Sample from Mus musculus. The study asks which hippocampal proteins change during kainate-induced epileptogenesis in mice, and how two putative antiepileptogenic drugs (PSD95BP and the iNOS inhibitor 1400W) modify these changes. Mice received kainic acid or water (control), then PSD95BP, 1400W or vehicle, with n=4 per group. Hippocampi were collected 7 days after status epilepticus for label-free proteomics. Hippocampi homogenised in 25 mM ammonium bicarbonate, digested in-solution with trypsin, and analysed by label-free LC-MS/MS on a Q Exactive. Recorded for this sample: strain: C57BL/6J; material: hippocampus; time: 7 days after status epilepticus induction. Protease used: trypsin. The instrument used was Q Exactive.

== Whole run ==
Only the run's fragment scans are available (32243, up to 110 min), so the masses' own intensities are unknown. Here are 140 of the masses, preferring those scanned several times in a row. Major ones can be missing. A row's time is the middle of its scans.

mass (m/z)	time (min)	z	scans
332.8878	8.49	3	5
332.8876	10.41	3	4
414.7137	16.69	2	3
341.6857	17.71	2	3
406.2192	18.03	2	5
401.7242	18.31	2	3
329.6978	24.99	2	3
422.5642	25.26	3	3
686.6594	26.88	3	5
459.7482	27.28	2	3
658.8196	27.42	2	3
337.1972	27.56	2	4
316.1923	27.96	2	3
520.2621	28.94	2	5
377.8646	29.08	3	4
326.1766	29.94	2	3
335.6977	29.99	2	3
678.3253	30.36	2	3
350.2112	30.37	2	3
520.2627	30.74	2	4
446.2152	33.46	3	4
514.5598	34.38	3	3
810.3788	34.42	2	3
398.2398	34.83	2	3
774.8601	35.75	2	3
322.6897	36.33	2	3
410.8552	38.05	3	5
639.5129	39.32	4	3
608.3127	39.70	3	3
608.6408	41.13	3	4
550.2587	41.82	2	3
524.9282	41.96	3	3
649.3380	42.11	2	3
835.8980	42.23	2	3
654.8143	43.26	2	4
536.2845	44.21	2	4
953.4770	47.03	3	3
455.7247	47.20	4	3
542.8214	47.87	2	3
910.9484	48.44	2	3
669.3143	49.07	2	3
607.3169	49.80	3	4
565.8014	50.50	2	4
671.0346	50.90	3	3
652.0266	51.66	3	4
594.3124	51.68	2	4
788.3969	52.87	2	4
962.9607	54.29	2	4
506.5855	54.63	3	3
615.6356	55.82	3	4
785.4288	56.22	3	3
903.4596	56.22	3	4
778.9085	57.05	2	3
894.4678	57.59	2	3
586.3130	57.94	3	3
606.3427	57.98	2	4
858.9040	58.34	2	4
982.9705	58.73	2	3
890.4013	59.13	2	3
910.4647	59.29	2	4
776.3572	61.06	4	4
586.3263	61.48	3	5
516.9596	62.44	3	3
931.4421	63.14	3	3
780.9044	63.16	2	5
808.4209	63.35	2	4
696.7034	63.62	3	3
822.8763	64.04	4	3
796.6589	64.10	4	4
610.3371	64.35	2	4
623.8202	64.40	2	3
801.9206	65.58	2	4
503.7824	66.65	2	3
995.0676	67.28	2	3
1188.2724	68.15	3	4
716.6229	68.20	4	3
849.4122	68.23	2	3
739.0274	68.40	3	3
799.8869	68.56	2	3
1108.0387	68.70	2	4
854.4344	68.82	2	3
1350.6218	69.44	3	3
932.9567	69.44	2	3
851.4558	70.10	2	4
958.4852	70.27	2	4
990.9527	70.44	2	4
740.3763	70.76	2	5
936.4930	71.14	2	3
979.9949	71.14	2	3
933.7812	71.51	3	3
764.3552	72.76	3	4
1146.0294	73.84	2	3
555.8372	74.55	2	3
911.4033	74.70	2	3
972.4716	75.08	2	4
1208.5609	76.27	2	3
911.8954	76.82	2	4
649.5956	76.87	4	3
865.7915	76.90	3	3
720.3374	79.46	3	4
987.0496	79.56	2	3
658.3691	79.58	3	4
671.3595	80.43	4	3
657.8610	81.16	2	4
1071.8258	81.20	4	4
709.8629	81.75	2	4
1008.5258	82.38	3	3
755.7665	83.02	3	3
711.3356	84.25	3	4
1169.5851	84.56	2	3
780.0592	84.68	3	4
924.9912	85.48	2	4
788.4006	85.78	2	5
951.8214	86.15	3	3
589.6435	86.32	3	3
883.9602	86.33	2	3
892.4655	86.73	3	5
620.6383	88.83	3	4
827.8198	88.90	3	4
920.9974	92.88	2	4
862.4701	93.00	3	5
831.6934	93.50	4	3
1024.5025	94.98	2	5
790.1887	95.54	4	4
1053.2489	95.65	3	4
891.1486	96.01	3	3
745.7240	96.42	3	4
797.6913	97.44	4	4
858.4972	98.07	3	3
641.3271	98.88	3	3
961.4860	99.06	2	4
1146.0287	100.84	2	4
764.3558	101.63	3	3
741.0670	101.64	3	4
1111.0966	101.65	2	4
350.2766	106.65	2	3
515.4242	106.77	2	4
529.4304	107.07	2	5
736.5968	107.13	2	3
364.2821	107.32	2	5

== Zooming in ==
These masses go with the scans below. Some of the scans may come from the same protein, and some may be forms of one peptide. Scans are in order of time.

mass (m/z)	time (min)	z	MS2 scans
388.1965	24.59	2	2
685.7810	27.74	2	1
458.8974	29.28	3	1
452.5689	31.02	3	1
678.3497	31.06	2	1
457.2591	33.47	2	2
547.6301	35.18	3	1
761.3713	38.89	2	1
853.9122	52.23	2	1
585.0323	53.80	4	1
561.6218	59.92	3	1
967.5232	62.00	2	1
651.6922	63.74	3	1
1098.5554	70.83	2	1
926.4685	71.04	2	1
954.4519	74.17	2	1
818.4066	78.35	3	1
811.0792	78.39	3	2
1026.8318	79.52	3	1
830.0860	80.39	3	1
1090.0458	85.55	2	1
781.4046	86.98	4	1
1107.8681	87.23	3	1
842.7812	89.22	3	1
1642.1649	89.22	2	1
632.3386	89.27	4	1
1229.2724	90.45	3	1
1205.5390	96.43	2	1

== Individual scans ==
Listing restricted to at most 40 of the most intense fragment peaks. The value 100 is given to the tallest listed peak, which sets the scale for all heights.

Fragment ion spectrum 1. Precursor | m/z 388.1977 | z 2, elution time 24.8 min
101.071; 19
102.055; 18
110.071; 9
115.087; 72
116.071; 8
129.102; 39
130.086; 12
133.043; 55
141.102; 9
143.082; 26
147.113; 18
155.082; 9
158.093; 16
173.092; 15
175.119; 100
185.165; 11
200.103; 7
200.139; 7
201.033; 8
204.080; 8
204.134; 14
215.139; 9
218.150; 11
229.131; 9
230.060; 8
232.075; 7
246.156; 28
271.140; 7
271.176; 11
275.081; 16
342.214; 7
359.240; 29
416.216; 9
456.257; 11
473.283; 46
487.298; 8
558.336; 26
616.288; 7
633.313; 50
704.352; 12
Explained peaks: a2 at 115.09; immonium C(cam) at 133.04; b2 at 143.08; y1-NH3 at 158.09; y1 at 175.12; internal AC[Carbamidomethyl]-CO at 204.08; y2-NH3 at 229.13; internal AC[Carbamidomethyl] at 232.08; y2 at 246.16; internal C[Carbamidomethyl]N at 275.08; y3-NH3 at 342.21; y3 at 359.24; y4-NH3 at 456.26; y4 at 473.28; y5-NH3 at 616.29; y5 at 633.31; y6 at 704.35
Peptide matches:
1. AAC[Carbamidomethyl]NLAR | 99%
Source protein: ATP-dependent 6-phosphofructokinase, platelet type (Pfkp, Q9WUA3)

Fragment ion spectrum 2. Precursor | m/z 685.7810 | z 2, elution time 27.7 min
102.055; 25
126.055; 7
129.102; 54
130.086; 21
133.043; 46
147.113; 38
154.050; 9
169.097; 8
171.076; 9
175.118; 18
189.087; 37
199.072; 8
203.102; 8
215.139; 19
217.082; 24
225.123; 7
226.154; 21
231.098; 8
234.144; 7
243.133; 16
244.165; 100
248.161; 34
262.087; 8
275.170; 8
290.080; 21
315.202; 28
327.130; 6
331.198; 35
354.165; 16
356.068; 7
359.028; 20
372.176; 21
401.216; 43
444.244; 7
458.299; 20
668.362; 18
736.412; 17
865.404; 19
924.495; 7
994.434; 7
Explained peaks: immonium E at 102.06; y1-H2O at 129.10; y1-NH3 at 130.09; immonium C(cam) at 133.04; y1 at 147.11; a2 at 189.09; b2-H2O at 199.07; b2 at 217.08; y2 at 248.16; y7 at 865.40; y8 at 994.43
Peptide matches:
1. SEC[Carbamidomethyl]ESQEC[Carbamidomethyl]ITK | 99%
Source protein: LanC-like protein 2 (Lancl2, Q9JJK2)

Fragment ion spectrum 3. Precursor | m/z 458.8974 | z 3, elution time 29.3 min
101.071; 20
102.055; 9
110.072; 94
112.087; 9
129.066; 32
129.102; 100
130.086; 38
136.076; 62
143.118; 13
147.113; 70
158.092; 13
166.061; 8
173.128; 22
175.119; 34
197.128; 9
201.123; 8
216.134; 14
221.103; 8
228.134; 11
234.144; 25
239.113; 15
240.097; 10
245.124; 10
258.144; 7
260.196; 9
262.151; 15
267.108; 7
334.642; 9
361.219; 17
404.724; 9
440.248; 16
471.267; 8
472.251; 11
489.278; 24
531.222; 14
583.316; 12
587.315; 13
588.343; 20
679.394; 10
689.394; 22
Explained peaks: a1 at 101.07; immonium E at 102.06; immonium H at 110.07; immonium R-NH3 at 112.09; immonium Y at 136.08; y1-NH3 at 158.09; internal TV-CO at 173.13; y1 at 175.12; internal TV at 201.12; internal VQ at 228.13; b2-H2O at 239.11; b2-NH3 at 240.10; y2-NH3 at 245.12; y2 at 262.15; internal EH at 267.11; b5-H2O(2+) at 334.64; y3 at 361.22; y7-H2O(2+) at 404.72; y4-H2O at 471.27; y4-NH3 at 472.25; y4 at 489.28; b4-H2O at 531.22; y5 at 588.34; y6 at 689.39
Peptide matches:
1. QQYEHTVQVSR | 99%
Source protein: SEC14-like protein 2 (Sec14l2, Q99J08)

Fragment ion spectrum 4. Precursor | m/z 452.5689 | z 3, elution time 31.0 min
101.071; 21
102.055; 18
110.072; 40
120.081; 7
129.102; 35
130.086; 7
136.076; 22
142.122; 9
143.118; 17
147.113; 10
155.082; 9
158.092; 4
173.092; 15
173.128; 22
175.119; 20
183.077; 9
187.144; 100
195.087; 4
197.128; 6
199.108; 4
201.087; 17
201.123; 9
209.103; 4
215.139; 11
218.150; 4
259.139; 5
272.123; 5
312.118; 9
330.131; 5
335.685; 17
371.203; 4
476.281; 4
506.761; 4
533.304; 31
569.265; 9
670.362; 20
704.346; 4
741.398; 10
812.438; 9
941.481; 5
Explained peaks: immonium E at 102.06; immonium H at 110.07; y1-NH3 at 158.09; internal EA-CO at 173.09; internal TV-CO at 173.13; y1 at 175.12; internal EA-H2O at 183.08; a2 at 187.14; internal HG at 195.09; b2-H2O at 197.13; internal EA at 201.09; internal TV at 201.12; internal AH at 209.10; b2 at 215.14; y2-NH3 at 259.14; internal AEA at 272.12; internal EAE-H2O at 312.12; internal EAE at 330.13; y6(2+) at 335.69; y7(2+) at 371.20; y4 at 476.28; y10(2+) at 506.76; y5 at 533.30; y6 at 670.36; y7 at 741.40; y8 at 812.44; y9 at 941.48
Peptide matches:
1. TIEAEAAHGTVTR | 99%
Source protein: Isocitrate dehydrogenase [NADP], mitochondrial (Idh2, P54071)

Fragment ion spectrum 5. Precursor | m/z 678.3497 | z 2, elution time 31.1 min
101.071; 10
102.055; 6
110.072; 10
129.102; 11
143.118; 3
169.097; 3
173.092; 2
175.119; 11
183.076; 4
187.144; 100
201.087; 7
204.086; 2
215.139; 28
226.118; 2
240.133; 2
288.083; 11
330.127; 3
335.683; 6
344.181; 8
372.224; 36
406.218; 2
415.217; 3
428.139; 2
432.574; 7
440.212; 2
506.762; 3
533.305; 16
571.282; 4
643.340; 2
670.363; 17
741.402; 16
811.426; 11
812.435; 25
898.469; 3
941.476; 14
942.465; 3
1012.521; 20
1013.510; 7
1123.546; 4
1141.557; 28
The same neutral mass as scan 4, in a different charge state and at about the same time. Recurring here: scan 4's y1, y5, y6, y6(2+), y7, y8, y9 and y10(2+).
Explained peaks: immonium E at 102.06; immonium H at 110.07; internal EA-CO at 173.09; y1 at 175.12; internal EA-H2O at 183.08; a2 at 187.14; internal EA at 201.09; b2 at 215.14; internal EAE at 330.13; y6(2+) at 335.68; b3 at 344.18; b4 at 415.22; y10(2+) at 506.76; y5 at 533.31; y11(2+) at 571.28; y6 at 670.36; y7 at 741.40; y8 at 812.44; y9 at 941.48; y10 at 1012.52; y11-H2O at 1123.55; y11 at 1141.56
Peptide matches:
1. TIEAEAAHGTVTR | 99%
Source protein: Isocitrate dehydrogenase [NADP], mitochondrial (Idh2, P54071)

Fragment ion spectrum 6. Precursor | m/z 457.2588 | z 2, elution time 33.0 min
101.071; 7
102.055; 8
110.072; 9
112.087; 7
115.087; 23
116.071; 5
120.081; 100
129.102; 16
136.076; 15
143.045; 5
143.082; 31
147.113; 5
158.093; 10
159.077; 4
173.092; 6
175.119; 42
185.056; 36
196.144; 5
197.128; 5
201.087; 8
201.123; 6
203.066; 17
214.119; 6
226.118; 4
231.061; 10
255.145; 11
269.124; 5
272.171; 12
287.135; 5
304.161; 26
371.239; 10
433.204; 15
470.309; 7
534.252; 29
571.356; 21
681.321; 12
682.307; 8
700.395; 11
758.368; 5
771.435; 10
Explained peaks: immonium E at 102.06; immonium R-NH3 at 112.09; a2 at 115.09; b2 at 143.08; y1-NH3 at 158.09; y1 at 175.12; b3 at 214.12; y2-NH3 at 255.15; y2 at 272.17; y3 at 371.24; y4 at 470.31; y5 at 571.36; y6 at 700.40; y7 at 771.44
Peptide matches:
1. AAAETVVPR | 99%
Source protein: NCK-interacting protein with SH3 domain (Nckipsd, Q9ESJ4)

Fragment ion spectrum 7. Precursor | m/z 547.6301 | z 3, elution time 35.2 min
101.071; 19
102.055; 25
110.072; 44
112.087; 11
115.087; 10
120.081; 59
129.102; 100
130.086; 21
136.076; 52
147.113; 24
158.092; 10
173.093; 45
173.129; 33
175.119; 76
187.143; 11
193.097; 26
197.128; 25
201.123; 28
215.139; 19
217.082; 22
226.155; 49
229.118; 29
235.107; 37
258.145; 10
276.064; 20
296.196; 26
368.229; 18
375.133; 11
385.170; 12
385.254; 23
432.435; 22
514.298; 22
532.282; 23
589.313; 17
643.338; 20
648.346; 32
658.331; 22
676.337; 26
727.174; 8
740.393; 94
Explained peaks: immonium E at 102.06; immonium R-NH3 at 112.09; b2-NH3(2+) at 120.08; y1-NH3 at 158.09; y1 at 175.12; y3-NH3 at 368.23; y3 at 385.25; y4 at 514.30; b4 at 532.28; b5 at 589.31; y5 at 643.34; a6 at 648.35; b6-H2O at 658.33; b6 at 676.34; y6 at 740.39
Peptide matches:
1. RVFEGSPKPEEPLR | 99%
Source protein: Neutral cholesterol ester hydrolase 1 (Nceh1, Q8BLF1)

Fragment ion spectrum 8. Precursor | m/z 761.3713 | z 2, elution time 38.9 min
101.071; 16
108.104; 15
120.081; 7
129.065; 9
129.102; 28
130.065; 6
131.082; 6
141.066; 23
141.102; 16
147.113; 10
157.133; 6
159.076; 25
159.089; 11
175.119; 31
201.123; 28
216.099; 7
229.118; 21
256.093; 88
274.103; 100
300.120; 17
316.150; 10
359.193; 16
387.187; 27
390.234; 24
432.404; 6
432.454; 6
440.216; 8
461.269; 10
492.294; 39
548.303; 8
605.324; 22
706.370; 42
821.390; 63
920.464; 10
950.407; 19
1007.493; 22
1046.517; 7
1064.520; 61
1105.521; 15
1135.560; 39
Explained peaks: internal AG-CO at 101.07; internal AG at 129.07; y1-H2O at 129.10; a2 at 131.08; b2-H2O at 141.07; y1 at 147.11; b2 at 159.08; internal DL-CO at 201.12; internal AGS at 216.10; internal DL at 229.12; b3-H2O at 256.09; b3 at 274.10; internal SDL at 316.15; a4 at 359.19; b4 at 387.19; y4 at 390.23; b5-H2O at 440.22; y5 at 461.27; y6 at 548.30; y7 at 605.32; y8 at 706.37; y9 at 821.39; y10 at 920.46; y11 at 1007.49; y12-H2O at 1046.52; y12 at 1064.52; y13 at 1135.56
Peptide matches:
1. ASDLAGSVDTGSAGSVK | 99%
Source protein: Caskin-1 (Caskin1, Q6P9K8)

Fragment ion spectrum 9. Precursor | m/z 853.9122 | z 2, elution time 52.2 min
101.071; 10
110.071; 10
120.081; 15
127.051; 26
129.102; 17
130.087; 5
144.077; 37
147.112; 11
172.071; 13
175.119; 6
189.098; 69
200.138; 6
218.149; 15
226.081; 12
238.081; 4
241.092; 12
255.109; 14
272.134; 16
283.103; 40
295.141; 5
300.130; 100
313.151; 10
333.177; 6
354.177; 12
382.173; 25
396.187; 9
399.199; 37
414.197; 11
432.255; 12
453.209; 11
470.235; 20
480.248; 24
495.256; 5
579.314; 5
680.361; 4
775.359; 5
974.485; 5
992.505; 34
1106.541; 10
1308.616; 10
Explained peaks: immonium Q at 101.07; immonium F at 120.08; y1-H2O at 129.10; y1-NH3 at 130.09; a2 at 144.08; y1 at 147.11; b2 at 172.07; a3 at 272.13; b3-NH3 at 283.10; b3 at 300.13; b4-NH3 at 382.17; b4 at 399.20; b5-H2O at 480.25; y11 at 1308.62
Peptide matches:
1. NGQVVC[Carbamidomethyl]SIQENPSFK | 90%
Source protein: Protocadherin gamma A9 (Pcdhga9, Q91XX9)

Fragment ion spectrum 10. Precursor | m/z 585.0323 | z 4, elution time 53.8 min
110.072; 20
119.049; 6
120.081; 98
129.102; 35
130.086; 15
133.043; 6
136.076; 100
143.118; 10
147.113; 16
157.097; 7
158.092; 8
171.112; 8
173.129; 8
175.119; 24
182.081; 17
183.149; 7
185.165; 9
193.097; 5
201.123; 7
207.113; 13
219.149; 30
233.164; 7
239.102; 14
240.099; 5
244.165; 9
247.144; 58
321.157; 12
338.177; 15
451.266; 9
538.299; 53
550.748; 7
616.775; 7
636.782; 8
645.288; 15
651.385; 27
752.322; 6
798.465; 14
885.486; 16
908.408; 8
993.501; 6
Explained peaks: immonium H at 110.07; immonium F at 120.08; immonium C(cam) at 133.04; immonium Y at 136.08; internal GI-CO at 143.12; y1-NH3 at 158.09; internal GI at 171.11; internal LS-CO at 173.13; y1 at 175.12; internal LS at 201.12; y2-NH3 at 321.16; y2 at 338.18; y3 at 451.27; y4 at 538.30; b11-H2O(2+) at 550.75; b12(2+) at 616.78; b13-NH3(2+) at 636.78; b13(2+) at 645.29; y5 at 651.39; y6 at 798.47; y7 at 885.49
Peptide matches:
1. KGYGIC[Carbamidomethyl]HGTSGNGYSFLSLYR | 90%
Source protein: LanC-like protein 2 (Lancl2, Q9JJK2)

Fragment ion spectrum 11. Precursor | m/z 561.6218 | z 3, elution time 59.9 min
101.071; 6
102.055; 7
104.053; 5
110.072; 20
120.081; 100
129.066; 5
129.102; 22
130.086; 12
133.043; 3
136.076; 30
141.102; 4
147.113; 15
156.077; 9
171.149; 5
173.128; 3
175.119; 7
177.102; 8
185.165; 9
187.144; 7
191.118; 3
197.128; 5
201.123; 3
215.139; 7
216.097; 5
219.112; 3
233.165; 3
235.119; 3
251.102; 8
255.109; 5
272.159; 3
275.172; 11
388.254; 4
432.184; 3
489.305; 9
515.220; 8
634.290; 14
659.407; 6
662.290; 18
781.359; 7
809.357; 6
Explained peaks: internal GA-CO at 101.07; immonium E at 102.06; immonium F at 120.08; internal GA at 129.07; y1-H2O at 129.10; y1-NH3 at 130.09; y1 at 147.11; b2-H2O(2+) at 156.08; internal LT-CO at 187.14; internal LT-H2O at 197.13; y2-NH3 at 201.12; internal LT at 215.14; internal TN at 216.10; internal GLT at 272.16; y3 at 275.17; y4 at 388.25; y5 at 489.31; b4 at 515.22; a5 at 634.29; y7 at 659.41; b5 at 662.29; a6 at 781.36; b6 at 809.36
Peptide matches:
1. [Carbamidomethyl]-DREGFFTNGLTLGAK | 65%
Source protein: Profilin-2 (Pfn2, Q9JJV2), if the peptide is right

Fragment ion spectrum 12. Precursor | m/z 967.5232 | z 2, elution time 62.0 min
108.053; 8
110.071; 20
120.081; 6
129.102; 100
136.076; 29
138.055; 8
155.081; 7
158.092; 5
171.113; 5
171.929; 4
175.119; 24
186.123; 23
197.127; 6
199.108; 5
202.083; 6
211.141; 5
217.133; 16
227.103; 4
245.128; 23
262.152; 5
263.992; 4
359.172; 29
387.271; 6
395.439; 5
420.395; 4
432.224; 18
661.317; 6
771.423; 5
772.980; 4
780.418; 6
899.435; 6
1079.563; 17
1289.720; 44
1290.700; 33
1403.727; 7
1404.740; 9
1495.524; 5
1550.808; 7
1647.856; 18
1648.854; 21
Explained peaks: immonium F at 120.08; immonium Y at 136.08; y1-NH3 at 158.09; y1 at 175.12; y3 at 387.27; y6 at 780.42; y9 at 1079.56; y11 at 1289.72; y12 at 1403.73; y12 isotope at 1404.74; y13 at 1550.81; y14 at 1647.86; y14 isotope at 1648.85
Peptide matches:
1. TGKPFNPLLGETYELVR | 99%
Source protein: Oxysterol-binding protein-related protein 1 (Osbpl1a, Q91XL9)

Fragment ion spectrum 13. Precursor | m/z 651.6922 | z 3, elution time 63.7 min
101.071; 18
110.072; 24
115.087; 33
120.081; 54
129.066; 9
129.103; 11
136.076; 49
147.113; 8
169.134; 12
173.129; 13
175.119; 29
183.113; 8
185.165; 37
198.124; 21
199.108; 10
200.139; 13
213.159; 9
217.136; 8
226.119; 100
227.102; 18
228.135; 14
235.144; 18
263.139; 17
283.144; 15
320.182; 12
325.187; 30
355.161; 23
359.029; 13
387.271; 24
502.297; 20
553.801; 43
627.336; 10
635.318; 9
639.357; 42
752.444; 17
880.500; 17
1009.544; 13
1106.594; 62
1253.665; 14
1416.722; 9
Explained peaks: immonium Q at 101.07; immonium H at 110.07; immonium F at 120.08; immonium Y at 136.08; y1 at 175.12; a2 at 185.17; internal PQ-CO at 198.12; internal PE-CO at 199.11; internal QV-CO at 200.14; b2 at 213.16; internal PQ at 226.12; internal PE at 227.10; internal QV at 228.14; internal VY-CO at 235.14; internal VY at 263.14; y5(2+) at 320.18; internal VPQ at 325.19; internal PEQ at 355.16; y3 at 387.27; y4 at 502.30; y9(2+) at 553.80; y10(2+) at 627.34; internal PQVYF at 635.32; y5 at 639.36; y6 at 752.44; y7 at 880.50; y8 at 1009.54; y9 at 1106.59; y10 at 1253.67; y11 at 1416.72
Peptide matches:
1. LVPQVYFPEQIHDVIR | 99%
Source protein: Neutral cholesterol ester hydrolase 1 (Nceh1, Q8BLF1)

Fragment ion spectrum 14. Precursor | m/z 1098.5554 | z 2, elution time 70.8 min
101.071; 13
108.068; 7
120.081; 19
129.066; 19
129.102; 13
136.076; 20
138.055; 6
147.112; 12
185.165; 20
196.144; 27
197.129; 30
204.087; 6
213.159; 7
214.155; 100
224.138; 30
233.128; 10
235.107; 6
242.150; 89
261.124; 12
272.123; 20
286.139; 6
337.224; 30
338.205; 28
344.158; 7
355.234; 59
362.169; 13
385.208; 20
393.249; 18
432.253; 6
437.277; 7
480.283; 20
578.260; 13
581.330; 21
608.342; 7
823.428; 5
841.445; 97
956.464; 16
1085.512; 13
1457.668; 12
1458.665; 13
Explained peaks: a1 at 101.07; immonium F at 120.08; y1-H2O at 129.10; immonium Y at 136.08; y1 at 147.11; internal LV-CO at 185.17; internal LV at 213.16; a2 at 214.16; b2-H2O at 224.14; internal PY-CO at 233.13; internal SF at 235.11; b2 at 242.15; internal PY at 261.12; internal VGD at 272.12; internal GDI at 286.14; b3-H2O at 337.22; b3-NH3 at 338.21; internal PYT-H2O at 344.16; b3 at 355.23; internal PYT at 362.17; internal LVGD at 385.21; y3 at 393.25; b4-NH3 at 437.28; y4 at 480.28; y5 at 581.33; b6-H2O at 608.34; y7-H2O at 823.43; y7 at 841.45; y8 at 956.46; y9 at 1085.51; y13 at 1457.67; y13 isotope at 1458.67
Peptide matches:
1. QILVGDIGDTVEDPYTSFVK | 99%
Source protein: Cofilin-2 (Cfl2, P45591)

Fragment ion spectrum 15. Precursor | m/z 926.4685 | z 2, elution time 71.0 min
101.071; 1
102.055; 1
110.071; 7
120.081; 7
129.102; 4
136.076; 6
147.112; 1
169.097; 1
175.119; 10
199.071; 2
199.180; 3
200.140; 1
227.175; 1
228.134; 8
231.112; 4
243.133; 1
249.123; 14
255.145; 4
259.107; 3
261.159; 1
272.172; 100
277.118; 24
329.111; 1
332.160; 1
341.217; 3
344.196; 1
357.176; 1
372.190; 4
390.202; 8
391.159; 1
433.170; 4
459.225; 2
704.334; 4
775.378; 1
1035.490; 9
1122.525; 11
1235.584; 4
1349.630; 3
Explained peaks: a1 at 102.06; immonium F at 120.08; immonium Y at 136.08; internal AP at 169.10; y1 at 175.12; internal IL-CO at 199.18; internal LN-CO at 200.14; internal IL at 227.18; internal LN at 228.13; a2 at 249.12; y2-NH3 at 255.15; b2-H2O at 259.11; internal FI at 261.16; y2 at 272.17; b2 at 277.12; internal PYA at 332.16; internal ILN at 341.22; b3-H2O at 372.19; b3 at 390.20; internal PYGD at 433.17; y6 at 704.33; y7 at 775.38; y9 at 1035.49; y10 at 1122.53; y12 at 1349.63
Peptide matches:
1. EFILNISPYAPYGDPR | 99%
Source protein: Isoform 3 of Synaptotagmin-7 (Syt7, Q9R0N7-3) (or a close relative)

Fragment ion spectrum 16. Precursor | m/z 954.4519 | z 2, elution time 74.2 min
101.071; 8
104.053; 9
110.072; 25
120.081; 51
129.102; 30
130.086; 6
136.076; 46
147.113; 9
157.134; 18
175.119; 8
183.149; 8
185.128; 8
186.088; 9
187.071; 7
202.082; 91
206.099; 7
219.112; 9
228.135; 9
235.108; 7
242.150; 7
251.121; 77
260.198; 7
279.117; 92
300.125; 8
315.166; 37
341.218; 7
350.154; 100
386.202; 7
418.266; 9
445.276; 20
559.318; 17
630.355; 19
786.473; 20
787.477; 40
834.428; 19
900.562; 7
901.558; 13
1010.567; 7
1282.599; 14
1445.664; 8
Explained peaks: immonium Q at 101.07; immonium M at 104.05; immonium F at 120.08; y1-H2O at 129.10; y1-NH3 at 130.09; immonium Y at 136.08; y1 at 147.11; internal AI-CO at 157.13; internal AI at 185.13; internal AN at 186.09; internal EG at 187.07; internal FA at 219.11; internal QI at 242.15; a2 at 251.12; y2 at 260.20; b2 at 279.12; b3 at 350.15; y4 at 445.28; y5 at 559.32; y6 at 630.36; y12 at 1282.60; y13 at 1445.66
Peptide matches:
1. MFAIYDGFEGFANGQIK | 99%
Source protein: ATP-dependent 6-phosphofructokinase, platelet type (Pfkp, Q9WUA3)

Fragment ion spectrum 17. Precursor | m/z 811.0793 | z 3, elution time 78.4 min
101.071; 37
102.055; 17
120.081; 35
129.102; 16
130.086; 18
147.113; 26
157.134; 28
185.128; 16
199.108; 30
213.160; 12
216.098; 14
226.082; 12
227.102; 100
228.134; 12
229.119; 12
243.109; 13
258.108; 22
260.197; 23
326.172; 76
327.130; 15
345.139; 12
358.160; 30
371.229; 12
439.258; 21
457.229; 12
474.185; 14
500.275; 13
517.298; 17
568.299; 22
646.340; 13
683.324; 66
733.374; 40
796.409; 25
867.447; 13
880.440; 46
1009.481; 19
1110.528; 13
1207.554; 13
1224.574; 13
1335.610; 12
Explained peaks: immonium Q at 101.07; immonium E at 102.06; immonium F at 120.08; y1-H2O at 129.10; y1-NH3 at 130.09; y1 at 147.11; a2 at 157.13; b2 at 185.13; y2 at 260.20; internal PEV at 326.17; internal NTE-H2O at 327.13; internal NTE at 345.14; internal LED at 358.16; y3-H2O at 371.23; internal PEVL at 439.26; internal VLED at 457.23; internal SEQE at 474.19; y4-NH3 at 500.28; y4 at 517.30; internal PEVLE at 568.30; y5 at 646.34; internal PEVLED at 683.32; y6 at 733.37; b8 at 867.45; y7 at 880.44; y8 at 1009.48; y9 at 1110.53; y10-NH3 at 1207.55; y10 at 1224.57; y11-NH3 at 1335.61
Peptide matches:
1. LAPEVLEDLVQNTEFSEQELK | 99%
Source protein: Hippocalcin-like protein 4 (Hpcal4, Q8BGZ1)

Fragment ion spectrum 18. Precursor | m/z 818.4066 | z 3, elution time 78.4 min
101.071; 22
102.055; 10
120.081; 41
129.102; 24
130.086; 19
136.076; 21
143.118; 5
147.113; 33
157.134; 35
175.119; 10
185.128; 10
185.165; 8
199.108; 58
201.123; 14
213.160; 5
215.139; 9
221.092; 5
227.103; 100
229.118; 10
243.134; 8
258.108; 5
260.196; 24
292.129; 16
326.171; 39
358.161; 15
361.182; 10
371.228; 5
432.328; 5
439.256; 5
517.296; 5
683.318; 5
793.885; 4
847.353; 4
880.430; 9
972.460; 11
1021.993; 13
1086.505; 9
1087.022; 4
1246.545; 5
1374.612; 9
Against scan 17, the neutral mass is about 21.98 Da heavier. Shared peaks include that scan's b2, y1, y2, y4 and y7. Shifted by that mass: scan 17's y10 to 1246.55.
Explained peaks: immonium Q at 101.07; immonium E at 102.06; immonium F at 120.08; y1-H2O at 129.10; y1-NH3 at 130.09; y1 at 147.11; a2 at 157.13; b2 at 185.13; y2 at 260.20; internal PEV at 326.17; internal LED at 358.16; y3-H2O at 371.23; internal PEVL at 439.26; y4 at 517.30; internal PEVLED at 683.32; y13(2+) at 793.89; y7 at 880.43; y16(2+) at 972.46; y17(2+) at 1021.99; y18(2+) at 1086.51; y10 at 1246.55; y11 at 1374.61
Peptide matches:
1. LAPEVLEDLVQNTEFSEQELK with a sodium ion in place of a proton (+21.982 Da); the site is not settled | 90%
Source protein: Hippocalcin-like protein 4 (Hpcal4, Q8BGZ1)

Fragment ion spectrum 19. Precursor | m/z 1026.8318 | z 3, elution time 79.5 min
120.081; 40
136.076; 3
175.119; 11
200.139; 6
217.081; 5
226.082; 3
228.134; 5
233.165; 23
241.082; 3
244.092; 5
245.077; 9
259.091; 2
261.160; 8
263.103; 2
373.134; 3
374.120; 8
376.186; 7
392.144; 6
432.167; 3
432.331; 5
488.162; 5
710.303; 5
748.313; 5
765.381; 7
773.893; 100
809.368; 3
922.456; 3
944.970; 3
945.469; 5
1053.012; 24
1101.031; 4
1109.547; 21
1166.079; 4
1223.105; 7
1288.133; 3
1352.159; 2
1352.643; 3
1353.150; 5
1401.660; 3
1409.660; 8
Explained peaks: immonium F at 120.08; y1 at 175.12; internal NI-CO at 200.14; internal SE at 217.08; internal EN-H2O at 226.08; internal NI at 228.13; a2 at 233.17; internal EE-H2O at 241.08; internal EN at 244.09; internal DE at 245.08; internal EE at 259.09; b2 at 261.16; internal FD at 263.10; internal EEN at 373.13; internal DEE at 374.12; b3 at 376.19; internal FDE at 392.14; y3-NH3 at 432.17; internal DEEN at 488.16; y5 at 710.30; b6 at 748.31; y12-NH3(2+) at 765.38; y12(2+) at 773.89; y6 at 809.37; y7 at 922.46; y15(2+) at 944.97; y15(2+) isotope at 945.47; y17(2+) at 1053.01; y18-NH3(2+) at 1101.03; y18(2+) at 1109.55; y19(2+) at 1166.08; y20(2+) at 1223.11; y22(2+) at 1352.16; y23(2+) at 1409.66
Peptide matches:
1. IFDEENILSELNDPLREEIVNFNC[Carbamidomethyl]R | 99%
Source protein: Potassium/sodium hyperpolarization-activated cyclic nucleotide-gated channel 1 (Hcn1, O88704)

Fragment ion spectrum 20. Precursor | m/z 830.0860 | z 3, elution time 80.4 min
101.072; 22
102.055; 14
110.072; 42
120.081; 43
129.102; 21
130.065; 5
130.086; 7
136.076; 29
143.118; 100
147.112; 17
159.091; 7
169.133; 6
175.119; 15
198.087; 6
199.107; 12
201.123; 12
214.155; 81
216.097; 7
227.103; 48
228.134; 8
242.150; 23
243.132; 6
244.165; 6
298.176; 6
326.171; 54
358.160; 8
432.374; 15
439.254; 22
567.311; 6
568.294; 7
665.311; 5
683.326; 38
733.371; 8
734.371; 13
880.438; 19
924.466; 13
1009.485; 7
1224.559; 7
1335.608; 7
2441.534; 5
Explained peaks: immonium Q at 101.07; immonium E at 102.06; immonium F at 120.08; y1-H2O at 129.10; y1-NH3 at 130.09; a1 at 143.12; y1 at 147.11; internal NT-H2O at 198.09; internal PE-CO at 199.11; a2 at 214.16; internal NT at 216.10; internal PE at 227.10; internal VQ at 228.13; b2 at 242.15; internal LE at 243.13; internal PEV at 326.17; internal LED at 358.16; internal PEVL at 439.25; b5 at 567.31; internal PEVLE at 568.29; internal PEVLED at 683.33; y6 at 733.37; y7 at 880.44; b8 at 924.47; y8 at 1009.49; y10 at 1224.56; y11-NH3 at 1335.61
Peptide matches:
1. [Carbamidomethyl]-LAPEVLEDLVQNTEFSEQELK | 35%
Source protein: Hippocalcin-like protein 4 (Hpcal4, Q8BGZ1), if the peptide is right

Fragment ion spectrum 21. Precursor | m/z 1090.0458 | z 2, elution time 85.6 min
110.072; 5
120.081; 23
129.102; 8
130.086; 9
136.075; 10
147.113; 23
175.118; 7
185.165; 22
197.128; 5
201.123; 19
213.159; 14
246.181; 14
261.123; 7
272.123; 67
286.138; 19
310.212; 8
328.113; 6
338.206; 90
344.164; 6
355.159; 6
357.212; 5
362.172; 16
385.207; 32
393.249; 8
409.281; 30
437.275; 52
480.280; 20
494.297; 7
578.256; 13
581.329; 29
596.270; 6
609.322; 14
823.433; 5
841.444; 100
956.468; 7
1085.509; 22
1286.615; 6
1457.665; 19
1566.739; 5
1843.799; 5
Relative to scan 14, this peptide measures about 17.02 Da lighter. The peaks in common include scan 14's y1, y3, y4, y5, y7, y8, y9 and y13. Moved by the same mass: scan 14's b3 to 338.21.
Explained peaks: immonium F at 120.08; y1-H2O at 129.10; y1-NH3 at 130.09; immonium Y at 136.08; y1 at 147.11; internal LV-CO at 185.17; a2 at 197.13; internal TV at 201.12; internal LV at 213.16; y2 at 246.18; internal PY at 261.12; internal VGD at 272.12; internal GDI at 286.14; a3 at 310.21; b3 at 338.21; internal PYT at 362.17; internal LVGD at 385.21; y3 at 393.25; a4 at 409.28; b4 at 437.28; y4 at 480.28; b5 at 494.30; y5 at 581.33; internal PYTSF at 596.27; b6 at 609.32; y7-H2O at 823.43; y7 at 841.44; y8 at 956.47; y9 at 1085.51; y13 at 1457.67
Peptide matches:
1. [Gln->pyro-Glu]-QILVGDIGDTVEDPYTSFVK | 99%
Source protein: Cofilin-2 (Cfl2, P45591)

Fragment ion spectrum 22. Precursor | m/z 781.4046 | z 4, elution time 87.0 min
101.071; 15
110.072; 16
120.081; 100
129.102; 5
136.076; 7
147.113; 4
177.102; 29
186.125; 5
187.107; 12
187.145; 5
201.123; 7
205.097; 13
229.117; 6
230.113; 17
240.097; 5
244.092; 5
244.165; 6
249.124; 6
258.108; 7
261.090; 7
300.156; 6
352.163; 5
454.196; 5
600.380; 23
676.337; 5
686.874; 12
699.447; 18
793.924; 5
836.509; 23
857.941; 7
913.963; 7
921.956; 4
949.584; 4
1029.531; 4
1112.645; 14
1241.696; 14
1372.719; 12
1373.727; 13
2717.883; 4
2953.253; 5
Explained peaks: immonium Q at 101.07; immonium H at 110.07; immonium F at 120.08; y1-H2O at 129.10; immonium Y at 136.08; y1 at 147.11; a2 at 177.10; internal IS at 201.12; b2 at 205.10; internal TQ at 230.11; internal QE-H2O at 240.10; internal EN at 244.09; y2 at 244.17; internal FT at 249.12; internal QE at 258.11; internal ME at 261.09; internal LAD at 300.16; b3 at 352.16; y5 at 600.38; b6-H2O at 676.34; y11(2+) at 686.87; y6 at 699.45; y7 at 836.51; y14(2+) at 857.94; y8 at 949.58; y9 at 1112.65; y10 at 1241.70; y11 at 1372.72; y11 isotope at 1373.73
Peptide matches:
1. GFFTQISTLADVQENVMEYLHVLSRPK | 90%
Source protein: Voltage-dependent calcium channel subunit alpha-2/delta-3 (Cacna2d3, Q9Z1L5)

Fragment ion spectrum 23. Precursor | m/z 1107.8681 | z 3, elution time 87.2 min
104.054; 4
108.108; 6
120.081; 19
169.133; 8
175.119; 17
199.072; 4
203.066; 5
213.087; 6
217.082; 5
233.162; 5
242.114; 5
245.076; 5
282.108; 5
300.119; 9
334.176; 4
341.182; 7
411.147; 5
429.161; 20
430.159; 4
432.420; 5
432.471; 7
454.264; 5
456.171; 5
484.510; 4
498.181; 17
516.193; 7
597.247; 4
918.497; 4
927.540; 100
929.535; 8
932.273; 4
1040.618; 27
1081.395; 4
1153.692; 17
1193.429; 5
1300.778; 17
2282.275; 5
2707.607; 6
Explained peaks: immonium M at 104.05; immonium F at 120.08; y1 at 175.12; internal SE-H2O at 199.07; internal SD at 203.07; b2-NH3 at 213.09; internal SE at 217.08; internal PGS at 242.11; internal DE at 245.08; b3-NH3 at 300.12; internal SVF at 334.18; internal PGSV at 341.18; internal PDSE at 429.16; internal PGSVL at 454.26; internal PDSES at 516.19; y8 at 927.54; y9 at 1040.62; y10 at 1153.69; b11-H2O at 1193.43; y11 at 1300.78
Peptide matches:
1. QTSSSEESDEMPVPDSESVFIIPGSVLLWR | 60%
Source protein: Oxysterol-binding protein-related protein 1 (Osbpl1a, Q91XL9), if the peptide is right

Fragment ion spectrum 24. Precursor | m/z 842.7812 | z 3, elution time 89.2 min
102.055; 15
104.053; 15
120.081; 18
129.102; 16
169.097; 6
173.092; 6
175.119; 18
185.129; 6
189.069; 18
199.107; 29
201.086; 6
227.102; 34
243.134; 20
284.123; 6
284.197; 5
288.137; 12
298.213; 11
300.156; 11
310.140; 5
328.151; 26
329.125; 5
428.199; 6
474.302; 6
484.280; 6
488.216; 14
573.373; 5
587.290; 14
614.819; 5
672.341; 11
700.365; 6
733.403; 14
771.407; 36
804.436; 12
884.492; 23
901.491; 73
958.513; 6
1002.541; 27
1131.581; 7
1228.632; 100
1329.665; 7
Explained peaks: immonium E at 102.06; immonium M at 104.05; internal PA at 169.10; internal AT at 173.09; y1 at 175.12; internal IA at 185.13; b2 at 189.07; internal TP at 199.11; internal EA at 201.09; internal PE at 227.10; internal LE at 243.13; internal AVI at 284.20; b3 at 288.14; internal IAL at 298.21; internal VEA at 300.16; internal TPE-H2O at 310.14; internal TPE at 328.15; internal PAC[Carbamidomethyl] at 329.13; y4 at 474.30; b5 at 488.22; y5 at 573.37; b6 at 587.29; y11(2+) at 614.82; b7 at 700.37; y6 at 733.40; b8 at 771.41; y7 at 804.44; b9 at 884.49; y8 at 901.49; y9 at 1002.54; y10 at 1131.58; y11 at 1228.63
Peptide matches:
1. MGVEAVIALLEATPETPAC[Carbamidomethyl]VVSLR | 99%
Source protein: ATP-dependent 6-phosphofructokinase, platelet type (Pfkp, Q9WUA3)

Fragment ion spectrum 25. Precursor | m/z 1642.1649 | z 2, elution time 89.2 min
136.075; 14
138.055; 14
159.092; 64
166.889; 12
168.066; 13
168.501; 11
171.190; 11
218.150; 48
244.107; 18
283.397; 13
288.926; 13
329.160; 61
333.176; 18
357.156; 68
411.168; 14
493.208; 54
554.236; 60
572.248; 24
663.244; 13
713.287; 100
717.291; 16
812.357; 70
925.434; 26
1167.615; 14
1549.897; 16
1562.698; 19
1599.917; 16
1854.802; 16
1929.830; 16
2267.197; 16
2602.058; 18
Explained peaks: immonium Y at 136.08; immonium W at 159.09; y2 at 218.15; internal GW at 244.11; a3 at 329.16; y3 at 333.18; b3 at 357.16; y4 at 493.21; b5-H2O at 554.24; b5 at 572.25; y6 at 713.29; b6-H2O at 717.29; y7 at 812.36; y8 at 925.43
Peptide matches:
1. [Acetyl]-AGWQSYVDNLMC[Carbamidomethyl]DGC[Carbamidomethyl]C[Carbamidomethyl]QEAAIVGYC[Carbamidomethyl]DAK | 90%
Source protein: Profilin-2 (Pfn2, Q9JJV2)

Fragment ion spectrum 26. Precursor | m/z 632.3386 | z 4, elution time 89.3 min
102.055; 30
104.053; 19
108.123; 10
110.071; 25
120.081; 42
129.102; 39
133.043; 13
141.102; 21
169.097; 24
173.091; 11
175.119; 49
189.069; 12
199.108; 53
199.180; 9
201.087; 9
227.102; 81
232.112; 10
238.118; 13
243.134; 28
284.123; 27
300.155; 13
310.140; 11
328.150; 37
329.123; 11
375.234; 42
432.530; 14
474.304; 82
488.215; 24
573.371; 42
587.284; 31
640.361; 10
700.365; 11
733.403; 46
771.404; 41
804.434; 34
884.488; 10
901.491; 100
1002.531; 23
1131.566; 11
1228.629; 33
The same neutral mass as scan 24, at another charge and at about the same time. The peaks in common include that scan's y4, y5, y6, y7, y8, y9, y10 and y11.
Explained peaks: immonium E at 102.06; immonium M at 104.05; immonium C(cam) at 133.04; internal PA-CO at 141.10; internal PA at 169.10; internal AT at 173.09; y1 at 175.12; b2 at 189.07; internal TP at 199.11; internal EA at 201.09; internal PE at 227.10; internal LE at 243.13; internal VEA at 300.16; internal TPE-H2O at 310.14; internal TPE at 328.15; y3 at 375.23; y4 at 474.30; b5 at 488.22; y5 at 573.37; b6 at 587.28; b7 at 700.37; y6 at 733.40; b8 at 771.40; y7 at 804.43; b9 at 884.49; y8 at 901.49; y9 at 1002.53; y10 at 1131.57; y11 at 1228.63
Peptide matches:
1. MGVEAVIALLEATPETPAC[Carbamidomethyl]VVSLR | 99%
Source protein: ATP-dependent 6-phosphofructokinase, platelet type (Pfkp, Q9WUA3)

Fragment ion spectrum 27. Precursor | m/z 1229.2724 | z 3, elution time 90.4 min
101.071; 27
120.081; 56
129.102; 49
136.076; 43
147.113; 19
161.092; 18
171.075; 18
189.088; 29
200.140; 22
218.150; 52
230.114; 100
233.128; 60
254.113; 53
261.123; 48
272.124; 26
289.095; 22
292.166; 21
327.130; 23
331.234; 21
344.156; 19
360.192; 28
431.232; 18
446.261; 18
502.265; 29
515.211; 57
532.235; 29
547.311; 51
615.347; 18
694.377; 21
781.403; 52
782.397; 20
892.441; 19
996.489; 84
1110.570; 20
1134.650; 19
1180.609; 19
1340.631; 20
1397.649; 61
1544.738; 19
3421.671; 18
Explained peaks: immonium Q at 101.07; immonium F at 120.08; y1-H2O at 129.10; immonium Y at 136.08; y1 at 147.11; a2 at 161.09; b2-H2O at 171.08; b2 at 189.09; y2-H2O at 200.14; y2 at 218.15; internal TQ at 230.11; internal PY-CO at 233.13; internal PY at 261.12; b3-H2O at 272.12; internal GC[Carbamidomethyl]A at 289.10; internal YK at 292.17; y3 at 331.23; internal TQN at 344.16; internal PYV at 360.19; y4 at 446.26; internal PYVAA at 502.27; b5-NH3 at 515.21; b5 at 532.24; y5 at 547.31; internal PYVAAL at 615.35; y6 at 694.38; y7 at 781.40; y8-NH3 at 892.44; y9 at 996.49; y11 at 1180.61; y12 at 1340.63; y13 at 1397.65; y14 at 1544.74
Peptide matches:
1. STTQNPYVAALYKQVGC[Carbamidomethyl]FLFGC[Carbamidomethyl]AISQSFTDIAK | 90%
Source protein: Phospholipid phosphatase 3 (Plpp3, Q99JY8)

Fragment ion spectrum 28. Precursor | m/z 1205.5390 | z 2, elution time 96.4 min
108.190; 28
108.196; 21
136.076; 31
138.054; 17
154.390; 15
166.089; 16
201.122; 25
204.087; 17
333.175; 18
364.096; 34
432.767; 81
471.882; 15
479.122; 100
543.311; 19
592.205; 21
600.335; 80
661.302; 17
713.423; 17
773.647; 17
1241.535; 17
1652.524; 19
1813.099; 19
Explained peaks: immonium Y at 136.08; y2-NH3 at 201.12; y3 at 333.18; b3 at 364.10; b4 at 479.12; y5 at 543.31; b5 at 592.21; y6 at 600.34; y7 at 713.42
Peptide matches:
1. C[Pyro-carbamidomethyl]GYDLDGC[Carbamidomethyl]PVWYDIIGPLDAK | 40%
Source protein: SEC14-like protein 2 (Sec14l2, Q99J08), if the peptide is right

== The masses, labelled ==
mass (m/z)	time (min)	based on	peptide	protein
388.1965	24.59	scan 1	AAC[Carbamidomethyl]NLAR	Pfkp
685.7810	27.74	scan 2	SEC[Carbamidomethyl]ESQEC[Carbamidomethyl]ITK	Lancl2
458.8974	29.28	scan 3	QQYEHTVQVSR	Sec14l2
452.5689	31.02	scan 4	TIEAEAAHGTVTR	Idh2
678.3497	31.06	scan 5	TIEAEAAHGTVTR	Idh2
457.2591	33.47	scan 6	AAAETVVPR	Nckipsd
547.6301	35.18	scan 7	RVFEGSPKPEEPLR	Nceh1
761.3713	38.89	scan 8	ASDLAGSVDTGSAGSVK	Caskin1
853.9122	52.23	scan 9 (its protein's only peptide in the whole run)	NGQVVC[Carbamidomethyl]SIQENPSFK	Pcdhga9 (rests on one peptide)
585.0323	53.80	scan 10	KGYGIC[Carbamidomethyl]HGTSGNGYSFLSLYR	Lancl2
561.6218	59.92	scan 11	[Carbamidomethyl]-DREGFFTNGLTLGAK (uncertain)	Pfn2, if the peptide is right
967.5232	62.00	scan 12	TGKPFNPLLGETYELVR	Osbpl1a
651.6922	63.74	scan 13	LVPQVYFPEQIHDVIR	Nceh1
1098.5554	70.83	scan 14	QILVGDIGDTVEDPYTSFVK	Cfl2
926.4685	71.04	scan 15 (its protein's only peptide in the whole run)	EFILNISPYAPYGDPR	Syt7 (or a close relative) (rests on one peptide)
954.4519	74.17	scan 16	MFAIYDGFEGFANGQIK	Pfkp
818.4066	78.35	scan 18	LAPEVLEDLVQNTEFSEQELK with a sodium ion in place of a proton (+21.982 Da); the site is not settled	Hpcal4
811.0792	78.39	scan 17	LAPEVLEDLVQNTEFSEQELK	Hpcal4
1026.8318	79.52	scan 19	IFDEENILSELNDPLREEIVNFNC[Carbamidomethyl]R	Hcn1
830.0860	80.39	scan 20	[Carbamidomethyl]-LAPEVLEDLVQNTEFSEQELK (only a guess)	Hpcal4, if the peptide is right
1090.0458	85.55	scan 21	[Gln->pyro-Glu]-QILVGDIGDTVEDPYTSFVK	Cfl2
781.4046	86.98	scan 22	GFFTQISTLADVQENVMEYLHVLSRPK	Cacna2d3
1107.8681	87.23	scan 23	QTSSSEESDEMPVPDSESVFIIPGSVLLWR (uncertain)	Osbpl1a, if the peptide is right
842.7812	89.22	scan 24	MGVEAVIALLEATPETPAC[Carbamidomethyl]VVSLR	Pfkp
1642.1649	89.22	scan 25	[Acetyl]-AGWQSYVDNLMC[Carbamidomethyl]DGC[Carbamidomethyl]C[Carbamidomethyl]QEAAIVGYC[Carbamidomethyl]DAK	Pfn2
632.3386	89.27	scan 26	MGVEAVIALLEATPETPAC[Carbamidomethyl]VVSLR	Pfkp
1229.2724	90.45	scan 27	STTQNPYVAALYKQVGC[Carbamidomethyl]FLFGC[Carbamidomethyl]AISQSFTDIAK	Plpp3
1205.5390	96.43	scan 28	C[Pyro-carbamidomethyl]GYDLDGC[Carbamidomethyl]PVWYDIIGPLDAK (only a guess)	Sec14l2, if the peptide is right

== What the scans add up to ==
- Scans 1, 16, 24 and 26: 3 peptides of ATP-dependent 6-phosphofructokinase, platelet type (Pfkp, Q9WUA3). These scans cover residues 109-115, 324-347 and 442-458 of its 784 residues.
- Scans 2 and 10: 2 peptides of LanC-like protein 2 (Lancl2, Q9JJK2). These scans cover residues 167-177 and 362-382 of its 450 residues.
- Scans 7 and 13: 2 peptides of Neutral cholesterol ester hydrolase 1 (Nceh1, Q8BLF1). These scans cover residues 93-106 and 149-164 of its 408 residues.